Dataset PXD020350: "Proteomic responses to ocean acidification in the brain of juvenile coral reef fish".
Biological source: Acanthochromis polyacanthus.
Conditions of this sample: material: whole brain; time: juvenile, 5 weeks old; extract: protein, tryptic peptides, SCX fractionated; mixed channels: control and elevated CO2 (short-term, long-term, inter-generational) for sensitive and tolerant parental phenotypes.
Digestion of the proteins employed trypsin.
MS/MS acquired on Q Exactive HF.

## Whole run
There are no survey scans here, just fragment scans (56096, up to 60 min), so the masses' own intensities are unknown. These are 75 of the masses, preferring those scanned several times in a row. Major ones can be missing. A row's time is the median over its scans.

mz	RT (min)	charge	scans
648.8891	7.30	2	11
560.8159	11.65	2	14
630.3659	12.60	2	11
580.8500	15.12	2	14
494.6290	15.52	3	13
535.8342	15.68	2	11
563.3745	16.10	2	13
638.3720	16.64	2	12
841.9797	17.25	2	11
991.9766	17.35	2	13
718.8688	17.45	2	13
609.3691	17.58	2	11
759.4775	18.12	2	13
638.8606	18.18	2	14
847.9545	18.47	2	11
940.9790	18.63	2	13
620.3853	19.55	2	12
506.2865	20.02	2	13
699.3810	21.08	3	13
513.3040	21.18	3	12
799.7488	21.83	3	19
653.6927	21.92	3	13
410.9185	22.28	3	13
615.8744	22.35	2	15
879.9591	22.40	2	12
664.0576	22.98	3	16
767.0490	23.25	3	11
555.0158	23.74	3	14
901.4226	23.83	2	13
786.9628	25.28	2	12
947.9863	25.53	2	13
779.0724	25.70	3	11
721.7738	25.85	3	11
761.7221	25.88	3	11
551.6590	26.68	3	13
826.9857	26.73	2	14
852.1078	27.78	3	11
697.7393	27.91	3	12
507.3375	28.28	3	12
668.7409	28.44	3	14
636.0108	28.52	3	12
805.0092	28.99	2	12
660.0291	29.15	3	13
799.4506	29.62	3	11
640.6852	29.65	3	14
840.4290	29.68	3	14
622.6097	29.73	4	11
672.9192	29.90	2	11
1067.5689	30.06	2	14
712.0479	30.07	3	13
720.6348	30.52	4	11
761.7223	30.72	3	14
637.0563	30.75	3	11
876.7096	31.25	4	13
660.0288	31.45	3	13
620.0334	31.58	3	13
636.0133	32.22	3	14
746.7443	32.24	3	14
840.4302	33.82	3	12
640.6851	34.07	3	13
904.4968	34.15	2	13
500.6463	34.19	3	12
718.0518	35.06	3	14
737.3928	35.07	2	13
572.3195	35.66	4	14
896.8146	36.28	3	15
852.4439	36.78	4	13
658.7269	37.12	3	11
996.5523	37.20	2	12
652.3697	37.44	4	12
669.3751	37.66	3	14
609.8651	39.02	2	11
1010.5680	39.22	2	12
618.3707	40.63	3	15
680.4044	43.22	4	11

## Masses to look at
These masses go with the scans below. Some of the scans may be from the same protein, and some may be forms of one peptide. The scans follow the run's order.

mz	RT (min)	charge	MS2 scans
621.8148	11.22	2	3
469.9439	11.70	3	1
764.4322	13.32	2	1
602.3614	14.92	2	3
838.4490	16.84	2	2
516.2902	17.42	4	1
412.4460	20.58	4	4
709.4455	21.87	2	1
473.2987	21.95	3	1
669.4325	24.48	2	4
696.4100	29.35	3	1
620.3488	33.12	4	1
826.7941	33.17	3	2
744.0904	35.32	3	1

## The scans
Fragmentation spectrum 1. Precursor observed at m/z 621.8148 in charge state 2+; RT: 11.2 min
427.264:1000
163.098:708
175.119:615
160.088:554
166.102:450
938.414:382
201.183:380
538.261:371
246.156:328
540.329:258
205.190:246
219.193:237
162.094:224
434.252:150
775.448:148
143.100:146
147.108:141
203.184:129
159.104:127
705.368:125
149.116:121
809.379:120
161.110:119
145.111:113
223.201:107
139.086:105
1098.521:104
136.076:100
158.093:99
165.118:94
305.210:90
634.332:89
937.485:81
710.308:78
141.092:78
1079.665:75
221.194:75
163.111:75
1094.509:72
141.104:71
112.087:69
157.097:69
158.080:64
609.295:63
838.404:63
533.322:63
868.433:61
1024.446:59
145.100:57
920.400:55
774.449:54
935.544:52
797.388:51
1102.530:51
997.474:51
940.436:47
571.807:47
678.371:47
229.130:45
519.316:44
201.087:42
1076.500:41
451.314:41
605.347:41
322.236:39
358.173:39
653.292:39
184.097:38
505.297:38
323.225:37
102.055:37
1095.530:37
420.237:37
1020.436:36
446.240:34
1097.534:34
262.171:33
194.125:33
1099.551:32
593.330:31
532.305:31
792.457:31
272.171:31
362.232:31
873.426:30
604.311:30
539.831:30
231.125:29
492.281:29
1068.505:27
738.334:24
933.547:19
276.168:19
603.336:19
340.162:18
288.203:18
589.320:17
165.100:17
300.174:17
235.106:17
Candidates:
  (+304.21)-EAEYAEAR (confidence 0.99)
From: SUZ RNA-binding domain-containing (A0A3Q1EVV1)
Annotated peaks:
* 102.055 = imm E
* 112.087 = imm R-17
* 136.076 = imm Y
* 158.093 = y1-17
* 175.119 = y1
* 229.130 = y2-17
* 246.156 = y2
* 305.210 = whole tag
* 358.173 = y3-17
* 434.252 = b1
* 446.240 = y4
* 505.297 = b2
* 609.295 = y5
* 634.332 = b3
* 738.334 = y6
* 797.388 = b4
* 809.379 = y7
* 868.433 = b5
* 997.474 = b6
* 1068.505 = b7

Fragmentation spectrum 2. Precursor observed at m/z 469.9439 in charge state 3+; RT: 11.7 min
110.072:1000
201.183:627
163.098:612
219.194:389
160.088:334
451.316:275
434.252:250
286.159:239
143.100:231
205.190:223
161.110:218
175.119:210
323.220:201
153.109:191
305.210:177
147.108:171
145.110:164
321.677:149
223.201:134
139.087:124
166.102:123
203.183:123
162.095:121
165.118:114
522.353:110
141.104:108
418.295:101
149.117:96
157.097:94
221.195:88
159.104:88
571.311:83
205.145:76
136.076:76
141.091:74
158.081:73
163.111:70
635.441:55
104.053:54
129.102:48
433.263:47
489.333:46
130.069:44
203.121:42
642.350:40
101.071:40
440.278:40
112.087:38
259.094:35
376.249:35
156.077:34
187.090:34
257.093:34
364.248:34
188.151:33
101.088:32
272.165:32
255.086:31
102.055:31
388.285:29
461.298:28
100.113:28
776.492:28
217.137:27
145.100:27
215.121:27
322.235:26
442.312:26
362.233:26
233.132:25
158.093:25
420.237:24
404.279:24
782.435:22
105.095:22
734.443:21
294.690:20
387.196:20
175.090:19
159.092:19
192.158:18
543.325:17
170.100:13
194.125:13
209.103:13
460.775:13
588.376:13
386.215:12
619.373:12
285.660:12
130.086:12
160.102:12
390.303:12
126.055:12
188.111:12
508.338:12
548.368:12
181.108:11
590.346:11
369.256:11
Candidates:
  (+304.21)-EHAMLAK(+304.21) (confidence 0.99)
From: G1 to S phase transition 1, like (A0A3Q1EED1)
Annotated peaks:
* 102.055 = imm E
* 104.053 = imm M
* 110.072 = imm H
* 286.159 = b2^2
* 305.210 = whole tag
* 321.677 = b3^2
* 387.196 = b4^2
* 434.252 = b1
* 451.316 = y1
* 522.353 = y2
* 571.311 = b2
* 635.441 = y3
* 642.350 = b3

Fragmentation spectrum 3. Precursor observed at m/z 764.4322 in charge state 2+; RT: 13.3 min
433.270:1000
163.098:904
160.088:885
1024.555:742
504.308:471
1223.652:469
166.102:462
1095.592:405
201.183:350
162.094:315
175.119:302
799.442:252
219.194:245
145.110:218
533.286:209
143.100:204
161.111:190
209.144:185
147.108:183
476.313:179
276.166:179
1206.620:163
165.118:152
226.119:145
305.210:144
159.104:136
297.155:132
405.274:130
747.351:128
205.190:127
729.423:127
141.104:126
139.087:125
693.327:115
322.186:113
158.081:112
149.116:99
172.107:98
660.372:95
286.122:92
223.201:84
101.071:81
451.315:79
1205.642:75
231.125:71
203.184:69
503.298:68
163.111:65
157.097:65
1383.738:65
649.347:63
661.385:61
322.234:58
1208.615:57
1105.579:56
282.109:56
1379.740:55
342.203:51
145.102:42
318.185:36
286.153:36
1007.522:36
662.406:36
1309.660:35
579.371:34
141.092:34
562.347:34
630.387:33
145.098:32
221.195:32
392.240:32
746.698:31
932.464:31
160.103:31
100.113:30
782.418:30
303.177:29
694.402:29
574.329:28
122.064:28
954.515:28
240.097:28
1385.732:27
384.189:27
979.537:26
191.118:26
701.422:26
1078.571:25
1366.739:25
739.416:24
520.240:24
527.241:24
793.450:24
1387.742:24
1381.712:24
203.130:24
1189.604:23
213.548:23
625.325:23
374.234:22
Candidates:
  (+304.21)-QAPQPQASLQR (confidence 0.99)
From: GATA zinc finger domain containing 2B (A0A3Q1EKM4)
Annotated peaks:
* 101.071 = imm Q
* 175.119 = y1
* 286.153 = y2-17
* 297.155 = int(APQ)
* 303.177 = y2
* 305.210 = whole tag
* 384.189 = int(PQAS)
* 405.274 = a1
* 433.270 = b1
* 476.313 = a2
* 503.298 = y4
* 504.308 = b2
* 574.329 = y5
* 701.422 = a4
* 729.423 = b4
* 782.418 = y7-17
* 799.442 = y7
* 1007.522 = y9-17
* 1024.555 = y9
* 1078.571 = y10-17
* 1095.592 = y10

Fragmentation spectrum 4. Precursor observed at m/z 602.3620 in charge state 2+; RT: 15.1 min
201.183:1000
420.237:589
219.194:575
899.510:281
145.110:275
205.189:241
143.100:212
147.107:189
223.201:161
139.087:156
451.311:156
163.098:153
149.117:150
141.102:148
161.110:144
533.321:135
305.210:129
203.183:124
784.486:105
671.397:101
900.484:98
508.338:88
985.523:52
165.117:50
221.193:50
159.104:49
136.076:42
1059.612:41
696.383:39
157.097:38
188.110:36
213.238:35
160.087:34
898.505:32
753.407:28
Candidates: no peptide assigned

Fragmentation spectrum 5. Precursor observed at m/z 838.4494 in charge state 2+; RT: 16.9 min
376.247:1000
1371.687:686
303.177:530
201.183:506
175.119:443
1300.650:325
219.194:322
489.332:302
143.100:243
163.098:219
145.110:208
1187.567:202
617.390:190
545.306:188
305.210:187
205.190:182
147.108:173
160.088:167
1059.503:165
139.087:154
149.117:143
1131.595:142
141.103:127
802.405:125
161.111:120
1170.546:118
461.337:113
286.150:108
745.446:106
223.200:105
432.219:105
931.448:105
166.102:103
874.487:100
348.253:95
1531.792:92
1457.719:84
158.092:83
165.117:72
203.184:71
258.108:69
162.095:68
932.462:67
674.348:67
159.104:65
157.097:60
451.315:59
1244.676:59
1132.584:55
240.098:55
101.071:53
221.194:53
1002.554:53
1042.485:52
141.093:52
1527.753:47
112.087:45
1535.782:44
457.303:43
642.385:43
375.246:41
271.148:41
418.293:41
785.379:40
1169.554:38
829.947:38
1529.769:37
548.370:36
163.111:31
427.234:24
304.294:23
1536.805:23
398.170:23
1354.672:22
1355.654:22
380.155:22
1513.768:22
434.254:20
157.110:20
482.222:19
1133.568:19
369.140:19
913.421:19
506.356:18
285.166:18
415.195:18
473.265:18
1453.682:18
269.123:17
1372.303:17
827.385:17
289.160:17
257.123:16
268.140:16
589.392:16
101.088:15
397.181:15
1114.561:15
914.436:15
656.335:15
Candidates:
  (+304.21)-ALQQEQEIEQR (confidence 0.99)
From: GATA zinc finger domain containing 2B (A0A3Q1EKM4)
Annotated peaks:
* 101.071 = imm Q
* 112.087 = imm R-17
* 157.110 = y1-18
* 158.092 = y1-17
* 175.119 = y1
* 240.098 = int(QE-18)
* 257.123 = int(QQ)
* 258.108 = int(QE)
* 285.166 = y2-18
* 286.150 = y2-17
* 303.177 = y2
* 305.210 = whole tag
* 348.253 = a1
* 376.247 = b1
* 415.195 = y3-17
* 432.219 = y3
* 461.337 = a2
* 489.332 = b2
* 545.306 = y4
* 589.392 = a3
* 617.390 = b3
* 656.335 = y5-18
* 674.348 = y5
* 745.446 = b4
* 785.379 = y6-17
* 802.405 = y6
* 829.947 = precursor-17^2
* 874.487 = b5
* 931.448 = y7
* 1002.554 = b6
* 1042.485 = y8-17
* 1059.503 = y8
* 1114.561 = b7-17
* 1131.595 = b7
* 1169.554 = y9-18
* 1170.546 = y9-17
* 1187.567 = y9
* 1244.676 = b8
* 1300.650 = y10

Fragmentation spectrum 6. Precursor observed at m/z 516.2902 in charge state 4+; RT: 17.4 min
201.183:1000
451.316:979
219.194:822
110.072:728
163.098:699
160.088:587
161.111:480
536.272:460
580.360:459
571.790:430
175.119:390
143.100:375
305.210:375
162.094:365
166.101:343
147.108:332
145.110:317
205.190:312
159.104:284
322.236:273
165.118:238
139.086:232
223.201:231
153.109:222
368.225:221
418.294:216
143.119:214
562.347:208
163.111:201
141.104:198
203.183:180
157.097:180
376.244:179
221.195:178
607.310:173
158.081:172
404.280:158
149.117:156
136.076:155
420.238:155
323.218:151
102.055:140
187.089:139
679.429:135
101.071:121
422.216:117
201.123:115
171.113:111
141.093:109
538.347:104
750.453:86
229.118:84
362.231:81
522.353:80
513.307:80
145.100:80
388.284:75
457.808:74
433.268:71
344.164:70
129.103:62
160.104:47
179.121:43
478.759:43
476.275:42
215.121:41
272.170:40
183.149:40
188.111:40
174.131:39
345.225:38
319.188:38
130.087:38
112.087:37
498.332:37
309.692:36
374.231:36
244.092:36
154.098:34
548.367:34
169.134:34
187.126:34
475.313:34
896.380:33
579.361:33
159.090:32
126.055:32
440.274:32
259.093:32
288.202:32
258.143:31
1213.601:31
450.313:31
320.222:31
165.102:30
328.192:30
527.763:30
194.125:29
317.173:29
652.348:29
Candidates:
  (+304.21)-AHSENLDAAVAVEK(+304.21) (confidence 0.99)
From: G1 to S phase transition 1, like (A0A3Q1EED1)
Annotated peaks:
* 102.055 = imm E
* 110.072 = imm H
* 305.210 = whole tag
* 376.244 = b1
* 422.216 = b5^2
* 451.316 = y1
* 478.759 = b6^2
* 513.307 = b2
* 527.763 = b7-17^2
* 536.272 = b7^2
* 562.347 = y2-18
* 571.790 = b8^2
* 580.360 = y2
* 607.310 = b9^2
* 679.429 = y3
* 750.453 = y4
* 1213.601 = b9

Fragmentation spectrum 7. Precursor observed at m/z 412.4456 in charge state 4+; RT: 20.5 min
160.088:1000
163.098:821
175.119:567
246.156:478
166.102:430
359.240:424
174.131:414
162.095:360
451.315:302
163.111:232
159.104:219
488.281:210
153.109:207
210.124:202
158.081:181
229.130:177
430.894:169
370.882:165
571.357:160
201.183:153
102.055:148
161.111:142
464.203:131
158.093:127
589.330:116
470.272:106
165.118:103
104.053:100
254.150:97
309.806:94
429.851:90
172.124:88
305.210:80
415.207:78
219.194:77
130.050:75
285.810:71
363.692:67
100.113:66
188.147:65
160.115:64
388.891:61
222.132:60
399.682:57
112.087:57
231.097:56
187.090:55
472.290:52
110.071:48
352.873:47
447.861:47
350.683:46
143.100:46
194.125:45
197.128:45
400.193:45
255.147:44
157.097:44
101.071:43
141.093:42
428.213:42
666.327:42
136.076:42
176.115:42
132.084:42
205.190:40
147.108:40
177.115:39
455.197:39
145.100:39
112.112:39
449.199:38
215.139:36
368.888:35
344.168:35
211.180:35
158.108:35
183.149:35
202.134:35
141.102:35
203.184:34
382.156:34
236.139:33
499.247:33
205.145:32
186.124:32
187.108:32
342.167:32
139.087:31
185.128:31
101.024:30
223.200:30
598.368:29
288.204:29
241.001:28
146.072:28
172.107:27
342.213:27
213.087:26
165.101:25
Candidates: unassigned

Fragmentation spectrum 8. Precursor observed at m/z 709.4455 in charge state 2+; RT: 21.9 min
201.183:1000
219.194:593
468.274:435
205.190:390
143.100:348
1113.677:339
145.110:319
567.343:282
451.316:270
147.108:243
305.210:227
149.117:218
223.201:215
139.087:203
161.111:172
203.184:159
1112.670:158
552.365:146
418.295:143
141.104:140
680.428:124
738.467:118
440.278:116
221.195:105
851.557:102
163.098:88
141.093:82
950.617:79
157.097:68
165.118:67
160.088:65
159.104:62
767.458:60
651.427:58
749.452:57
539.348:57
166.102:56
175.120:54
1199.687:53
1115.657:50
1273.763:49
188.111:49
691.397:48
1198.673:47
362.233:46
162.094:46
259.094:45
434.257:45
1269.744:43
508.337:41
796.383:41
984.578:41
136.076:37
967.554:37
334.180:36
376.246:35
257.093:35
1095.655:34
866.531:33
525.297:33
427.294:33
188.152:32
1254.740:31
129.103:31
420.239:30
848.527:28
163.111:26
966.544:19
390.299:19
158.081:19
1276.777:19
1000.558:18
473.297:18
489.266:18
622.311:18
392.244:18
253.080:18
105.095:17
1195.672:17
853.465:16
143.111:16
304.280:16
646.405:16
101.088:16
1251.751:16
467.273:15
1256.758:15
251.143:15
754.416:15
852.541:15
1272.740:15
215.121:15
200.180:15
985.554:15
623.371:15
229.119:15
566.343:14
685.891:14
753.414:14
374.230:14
Candidates:
  (+304.21)-YVISVTK(+304.21) (confidence 0.99)
From: Ependymin-like (A0A3Q1EKU7)
Annotated peaks:
* 136.076 = imm Y
* 305.210 = whole tag
* 440.278 = a1
* 451.316 = y1
* 468.274 = b1
* 539.348 = a2
* 552.365 = y2
* 567.343 = b2
* 651.427 = y3
* 680.428 = b3
* 738.467 = y4
* 749.452 = b4-18
* 767.458 = b4
* 851.557 = y5
* 866.531 = b5
* 950.617 = y6

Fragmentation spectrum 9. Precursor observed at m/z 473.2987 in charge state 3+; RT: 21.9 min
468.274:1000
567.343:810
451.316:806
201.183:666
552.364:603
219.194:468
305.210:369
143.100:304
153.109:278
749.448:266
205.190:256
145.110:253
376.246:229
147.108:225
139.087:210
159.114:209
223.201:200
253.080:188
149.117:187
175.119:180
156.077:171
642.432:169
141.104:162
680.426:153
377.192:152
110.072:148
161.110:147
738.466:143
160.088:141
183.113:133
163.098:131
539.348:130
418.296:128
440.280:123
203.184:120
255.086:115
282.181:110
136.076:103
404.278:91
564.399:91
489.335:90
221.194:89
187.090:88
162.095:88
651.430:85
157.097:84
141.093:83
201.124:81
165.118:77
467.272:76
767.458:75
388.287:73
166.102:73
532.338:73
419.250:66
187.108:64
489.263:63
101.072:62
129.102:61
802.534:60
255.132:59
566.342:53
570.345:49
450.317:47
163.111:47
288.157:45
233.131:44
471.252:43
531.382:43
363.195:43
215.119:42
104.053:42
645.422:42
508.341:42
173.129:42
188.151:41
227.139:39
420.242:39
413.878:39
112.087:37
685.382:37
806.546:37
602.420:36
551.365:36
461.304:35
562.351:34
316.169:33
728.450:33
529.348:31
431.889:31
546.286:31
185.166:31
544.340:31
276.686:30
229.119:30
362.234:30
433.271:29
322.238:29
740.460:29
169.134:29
Same neutral mass as scan 8, at another charge and at about the same time. Shared peaks include scan 8's b1, b2, b3, b4, y1, y2, y3 and y4.
Candidates:
  (+304.21)-YVISVTK(+304.21) (confidence 0.99)
From: Ependymin-like (A0A3Q1EKU7)
Annotated peaks:
* 136.076 = imm Y
* 276.686 = y2^2
* 288.157 = int(SVT)
* 305.210 = whole tag
* 440.280 = a1
* 451.316 = y1
* 468.274 = b1
* 539.348 = a2
* 552.364 = y2
* 567.343 = b2
* 651.430 = y3
* 680.426 = b3
* 738.466 = y4
* 749.448 = b4-18
* 767.458 = b4

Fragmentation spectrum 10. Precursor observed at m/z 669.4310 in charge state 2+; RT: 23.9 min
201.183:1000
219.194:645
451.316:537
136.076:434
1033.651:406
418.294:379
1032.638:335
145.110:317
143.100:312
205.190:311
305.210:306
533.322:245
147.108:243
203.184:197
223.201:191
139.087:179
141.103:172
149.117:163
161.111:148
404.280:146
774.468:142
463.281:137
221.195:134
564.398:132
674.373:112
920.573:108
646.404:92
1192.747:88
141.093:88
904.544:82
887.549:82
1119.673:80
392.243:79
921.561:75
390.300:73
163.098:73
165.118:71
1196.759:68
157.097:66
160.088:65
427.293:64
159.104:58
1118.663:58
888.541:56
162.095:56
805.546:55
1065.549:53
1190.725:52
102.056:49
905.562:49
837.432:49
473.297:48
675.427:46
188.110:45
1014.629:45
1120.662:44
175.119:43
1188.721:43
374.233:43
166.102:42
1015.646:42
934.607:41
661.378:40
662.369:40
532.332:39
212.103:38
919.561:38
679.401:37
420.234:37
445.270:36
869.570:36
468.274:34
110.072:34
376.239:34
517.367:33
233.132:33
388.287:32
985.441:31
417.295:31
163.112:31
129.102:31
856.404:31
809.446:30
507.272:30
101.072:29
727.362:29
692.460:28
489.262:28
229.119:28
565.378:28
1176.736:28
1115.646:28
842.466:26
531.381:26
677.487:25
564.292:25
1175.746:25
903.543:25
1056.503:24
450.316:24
Candidates:
  (+304.21)-DLLGALK(+304.21) (confidence 0.90)
From: Protein fem-1 homolog C (A0A3Q1GU16)
Annotated peaks:
* 305.210 = whole tag
* 392.243 = a1
* 420.234 = b1
* 451.316 = y1
* 533.322 = b2
* 564.398 = y2
* 646.404 = b3
* 675.427 = y4-17
* 692.460 = y4
* 774.468 = b5
* 805.546 = y5
* 887.549 = b6

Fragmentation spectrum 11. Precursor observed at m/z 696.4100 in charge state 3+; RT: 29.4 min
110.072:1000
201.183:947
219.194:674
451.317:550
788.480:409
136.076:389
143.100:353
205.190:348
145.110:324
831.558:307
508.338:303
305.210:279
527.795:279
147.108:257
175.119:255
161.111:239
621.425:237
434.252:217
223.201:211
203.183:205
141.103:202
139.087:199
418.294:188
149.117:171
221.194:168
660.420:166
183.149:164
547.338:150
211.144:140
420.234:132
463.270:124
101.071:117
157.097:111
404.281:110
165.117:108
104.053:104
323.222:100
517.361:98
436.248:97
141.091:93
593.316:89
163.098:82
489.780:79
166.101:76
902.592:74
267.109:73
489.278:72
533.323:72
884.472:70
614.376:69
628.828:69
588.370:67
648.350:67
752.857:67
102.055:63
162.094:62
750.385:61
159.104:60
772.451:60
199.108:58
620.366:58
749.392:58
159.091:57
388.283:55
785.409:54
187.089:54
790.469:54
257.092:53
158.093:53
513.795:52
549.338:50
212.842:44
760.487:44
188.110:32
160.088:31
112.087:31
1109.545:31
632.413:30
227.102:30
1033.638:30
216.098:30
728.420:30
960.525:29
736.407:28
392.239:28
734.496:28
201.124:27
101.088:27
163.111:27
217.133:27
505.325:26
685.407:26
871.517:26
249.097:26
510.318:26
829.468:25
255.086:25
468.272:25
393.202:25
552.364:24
Candidates:
  (+304.21)-ELLQHEMAPLLGK(+304.21) (confidence 0.99)
From: Protein S100 (A0A3Q1EJM3)
Annotated peaks:
* 101.071 = imm Q
* 102.055 = imm E
* 104.053 = imm M
* 110.072 = imm H
* 305.210 = whole tag
* 434.252 = b1
* 451.317 = y1
* 463.270 = b5^2
* 508.338 = y2
* 527.795 = b6^2
* 547.338 = b2
* 593.316 = b7^2
* 621.425 = y3
* 628.828 = b8^2
* 660.420 = b3
* 734.496 = y4
* 760.487 = a4
* 788.480 = b4
* 831.558 = y5
* 902.592 = y6
* 1033.638 = y7

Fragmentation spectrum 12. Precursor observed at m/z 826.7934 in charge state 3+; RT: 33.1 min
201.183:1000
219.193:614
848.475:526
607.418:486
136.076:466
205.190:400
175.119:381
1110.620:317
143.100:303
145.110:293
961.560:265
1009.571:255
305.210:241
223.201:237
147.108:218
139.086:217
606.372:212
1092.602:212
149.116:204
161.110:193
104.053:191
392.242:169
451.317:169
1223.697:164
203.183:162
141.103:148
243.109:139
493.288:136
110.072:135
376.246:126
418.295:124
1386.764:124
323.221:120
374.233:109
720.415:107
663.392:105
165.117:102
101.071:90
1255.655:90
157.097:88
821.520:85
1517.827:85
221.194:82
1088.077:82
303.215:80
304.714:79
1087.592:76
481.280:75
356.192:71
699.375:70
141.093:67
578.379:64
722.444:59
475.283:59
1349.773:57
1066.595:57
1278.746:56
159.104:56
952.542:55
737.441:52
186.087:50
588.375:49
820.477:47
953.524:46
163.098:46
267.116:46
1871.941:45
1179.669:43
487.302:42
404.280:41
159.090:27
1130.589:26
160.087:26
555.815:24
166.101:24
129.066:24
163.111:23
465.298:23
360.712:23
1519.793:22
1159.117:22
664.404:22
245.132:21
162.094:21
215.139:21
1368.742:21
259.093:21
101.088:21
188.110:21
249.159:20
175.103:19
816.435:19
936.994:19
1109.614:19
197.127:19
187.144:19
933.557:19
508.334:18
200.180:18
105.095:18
Candidates:
  (+304.21)-STIGGQIMYLTGMVDK(+304.21)R (confidence 0.99)
From: G1 to S phase transition 1, like (A0A3Q1EED1)
Annotated peaks:
* 101.071 = imm Q
* 104.053 = imm M
* 136.076 = imm Y
* 175.119 = y1
* 243.109 = int(GGQ)
* 305.210 = whole tag
* 356.192 = int(IGGQ)
* 392.242 = b1
* 465.298 = a2
* 475.283 = b2-18
* 493.288 = b2
* 555.815 = y7^2
* 578.379 = a3
* 588.375 = b3-18
* 606.372 = b3
* 607.418 = y2
* 663.392 = b4
* 720.415 = b5
* 722.444 = y3
* 820.477 = a6
* 821.520 = y4
* 848.475 = b6
* 933.557 = a7
* 936.994 = y14^2
* 952.542 = y5
* 961.560 = b7
* 1009.571 = y6
* 1092.602 = b8
* 1110.620 = y7
* 1223.697 = y8
* 1255.655 = b9
* 1368.742 = b10
* 1386.764 = y9
* 1517.827 = y10
* 1871.941 = b15

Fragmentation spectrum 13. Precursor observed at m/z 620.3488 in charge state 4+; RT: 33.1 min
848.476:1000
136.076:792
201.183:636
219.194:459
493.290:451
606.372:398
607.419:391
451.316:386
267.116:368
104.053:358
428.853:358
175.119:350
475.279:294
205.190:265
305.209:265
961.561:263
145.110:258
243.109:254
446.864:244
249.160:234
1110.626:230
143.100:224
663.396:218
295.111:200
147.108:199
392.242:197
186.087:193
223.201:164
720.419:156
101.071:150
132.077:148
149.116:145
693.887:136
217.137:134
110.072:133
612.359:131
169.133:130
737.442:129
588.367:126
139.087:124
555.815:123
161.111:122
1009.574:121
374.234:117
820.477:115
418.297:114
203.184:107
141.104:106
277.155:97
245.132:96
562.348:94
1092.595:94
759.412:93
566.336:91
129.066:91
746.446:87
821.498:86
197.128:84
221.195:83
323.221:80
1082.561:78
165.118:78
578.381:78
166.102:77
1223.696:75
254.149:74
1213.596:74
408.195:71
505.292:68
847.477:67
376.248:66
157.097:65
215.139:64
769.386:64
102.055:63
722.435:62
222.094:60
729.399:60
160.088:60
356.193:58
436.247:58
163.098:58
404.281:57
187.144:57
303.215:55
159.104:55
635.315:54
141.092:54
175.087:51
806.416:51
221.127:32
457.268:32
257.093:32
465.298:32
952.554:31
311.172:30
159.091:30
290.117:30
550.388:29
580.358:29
The same neutral mass as scan 12, in a different charge state and at about the same time. Recurring here: that scan's y1, y2, y3, y5, y6, y7, y7^2 and y8.
Candidates:
  (+304.21)-STIGGQIMYLTGMVDK(+304.21)R (confidence 0.99)
From: G1 to S phase transition 1, like (A0A3Q1EED1)
Annotated peaks:
* 101.071 = imm Q
* 104.053 = imm M
* 136.076 = imm Y
* 175.119 = y1
* 186.087 = int(GQ)
* 187.144 = int(TI-28)
* 197.128 = int(TI-18)
* 215.139 = int(TI)
* 217.137 = int(IM-28)
* 243.109 = int(GGQ)
* 245.132 = int(IM)
* 249.160 = int(YL-28)
* 267.116 = int(MY-28)
* 277.155 = int(YL)
* 290.117 = int(TGM)
* 295.111 = int(MY)
* 356.193 = int(IGGQ)
* 392.242 = b1
* 408.195 = int(IMY)
* 465.298 = a2
* 475.279 = b2-18
* 493.290 = b2
* 505.292 = y6^2
* 555.815 = y7^2
* 578.381 = a3
* 588.367 = b3-18
* 606.372 = b3
* 607.419 = y2
* 612.359 = y8^2
* 663.396 = b4
* 693.887 = y9^2
* 720.419 = b5
* 722.435 = y3
* 759.412 = y10^2
* 820.477 = a6
* 848.476 = b6
* 952.554 = y5
* 961.561 = b7
* 1009.574 = y6
* 1092.595 = b8
* 1110.626 = y7
* 1223.696 = y8

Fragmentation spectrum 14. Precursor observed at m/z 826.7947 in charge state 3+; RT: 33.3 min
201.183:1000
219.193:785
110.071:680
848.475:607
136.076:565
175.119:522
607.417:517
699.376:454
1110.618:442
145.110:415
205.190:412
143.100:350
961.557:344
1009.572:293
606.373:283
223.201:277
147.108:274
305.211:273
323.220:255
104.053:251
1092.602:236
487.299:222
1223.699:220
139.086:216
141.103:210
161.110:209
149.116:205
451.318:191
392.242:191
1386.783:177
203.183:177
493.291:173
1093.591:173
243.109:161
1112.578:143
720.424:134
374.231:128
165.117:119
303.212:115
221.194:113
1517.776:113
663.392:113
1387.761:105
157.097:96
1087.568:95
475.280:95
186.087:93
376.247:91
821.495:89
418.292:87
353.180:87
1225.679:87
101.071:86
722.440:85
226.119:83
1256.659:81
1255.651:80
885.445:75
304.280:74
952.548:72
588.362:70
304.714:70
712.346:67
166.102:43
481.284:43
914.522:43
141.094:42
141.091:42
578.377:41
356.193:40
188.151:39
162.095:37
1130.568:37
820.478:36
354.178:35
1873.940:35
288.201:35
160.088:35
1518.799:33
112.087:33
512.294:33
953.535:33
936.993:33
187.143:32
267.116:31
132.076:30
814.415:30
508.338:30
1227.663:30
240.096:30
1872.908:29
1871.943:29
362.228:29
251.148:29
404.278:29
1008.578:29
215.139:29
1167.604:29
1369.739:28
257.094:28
The same neutral mass as scan 13, at another charge and at about the same time. Shared peaks include scan 13's b8, y1, y2, y3, y5, y6, y7 and y8.
Candidates:
  (+304.21)-STIGGQIMYLTGMVDK(+304.21)R (confidence 0.99)
From: G1 to S phase transition 1, like (A0A3Q1EED1)
Annotated peaks:
* 101.071 = imm Q
* 104.053 = imm M
* 112.087 = imm R-17
* 136.076 = imm Y
* 175.119 = y1
* 243.109 = int(GGQ)
* 305.211 = whole tag
* 356.193 = int(IGGQ)
* 392.242 = b1
* 475.280 = b2-18
* 493.291 = b2
* 578.377 = a3
* 588.362 = b3-18
* 606.373 = b3
* 607.417 = y2
* 663.392 = b4
* 720.424 = b5
* 722.440 = y3
* 820.478 = a6
* 848.475 = b6
* 936.993 = y14^2
* 952.548 = y5
* 961.557 = b7
* 1009.572 = y6
* 1092.602 = b8
* 1093.591 = y7-17
* 1110.618 = y7
* 1223.699 = y8
* 1227.663 = a9
* 1255.651 = b9
* 1256.659 = b9 isotope
* 1369.739 = y9-17
* 1386.783 = y9
* 1871.943 = b15

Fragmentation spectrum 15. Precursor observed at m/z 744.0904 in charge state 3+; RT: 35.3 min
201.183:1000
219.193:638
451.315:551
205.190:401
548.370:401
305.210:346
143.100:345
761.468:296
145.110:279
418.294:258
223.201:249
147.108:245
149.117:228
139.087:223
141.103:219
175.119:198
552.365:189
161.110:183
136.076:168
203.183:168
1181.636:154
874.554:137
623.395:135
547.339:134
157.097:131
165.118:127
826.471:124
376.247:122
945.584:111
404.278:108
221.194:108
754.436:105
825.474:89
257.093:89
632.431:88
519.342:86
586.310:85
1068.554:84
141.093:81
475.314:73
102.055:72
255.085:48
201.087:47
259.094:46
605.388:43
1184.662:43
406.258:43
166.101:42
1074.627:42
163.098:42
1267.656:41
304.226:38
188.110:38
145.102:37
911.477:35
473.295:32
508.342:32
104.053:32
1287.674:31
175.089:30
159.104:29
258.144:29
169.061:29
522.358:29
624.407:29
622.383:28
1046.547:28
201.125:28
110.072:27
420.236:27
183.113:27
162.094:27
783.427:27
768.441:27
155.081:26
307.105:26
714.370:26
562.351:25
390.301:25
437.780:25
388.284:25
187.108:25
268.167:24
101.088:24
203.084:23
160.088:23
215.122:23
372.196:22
Candidates: no peptide assigned

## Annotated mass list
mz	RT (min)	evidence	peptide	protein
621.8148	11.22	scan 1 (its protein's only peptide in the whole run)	(+304.21)-EAEYAEAR	SUZ RNA-binding domain-containing (A0A3Q1EVV1) (rests on one peptide)
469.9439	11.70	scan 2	(+304.21)-EHAMLAK(+304.21)	G1 to S phase transition 1, like (A0A3Q1EED1)
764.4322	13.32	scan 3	(+304.21)-QAPQPQASLQR	GATA zinc finger domain containing 2B (A0A3Q1EKM4)
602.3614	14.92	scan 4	unassigned	-
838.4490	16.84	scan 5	(+304.21)-ALQQEQEIEQR	GATA zinc finger domain containing 2B (A0A3Q1EKM4)
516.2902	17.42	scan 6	(+304.21)-AHSENLDAAVAVEK(+304.21)	G1 to S phase transition 1, like (A0A3Q1EED1)
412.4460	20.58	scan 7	unassigned	-
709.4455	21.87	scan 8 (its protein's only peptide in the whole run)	(+304.21)-YVISVTK(+304.21)	Ependymin-like (A0A3Q1EKU7) (rests on one peptide)
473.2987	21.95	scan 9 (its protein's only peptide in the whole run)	(+304.21)-YVISVTK(+304.21)	Ependymin-like (A0A3Q1EKU7) (rests on one peptide)
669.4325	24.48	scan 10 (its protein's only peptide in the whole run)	(+304.21)-DLLGALK(+304.21)	Protein fem-1 homolog C (A0A3Q1GU16) (rests on one peptide)
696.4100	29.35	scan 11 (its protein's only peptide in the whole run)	(+304.21)-ELLQHEMAPLLGK(+304.21)	Protein S100 (A0A3Q1EJM3) (rests on one peptide)
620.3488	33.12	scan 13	(+304.21)-STIGGQIMYLTGMVDK(+304.21)R	G1 to S phase transition 1, like (A0A3Q1EED1)
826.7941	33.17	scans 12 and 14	(+304.21)-STIGGQIMYLTGMVDK(+304.21)R	G1 to S phase transition 1, like (A0A3Q1EED1)
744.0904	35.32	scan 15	unassigned	-

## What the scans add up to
- Scans 2, 6, 12, 13 and 14: 3 peptides of G1 to S phase transition 1, like (A0A3Q1EED1). These scans cover residues 56-69, 168-184 and 282-288 of its 579 residues.
- Scans 3 and 5: 2 peptides of GATA zinc finger domain containing 2B (A0A3Q1EKM4). These scans cover residues 496-506 and 538-548 of its 652 residues.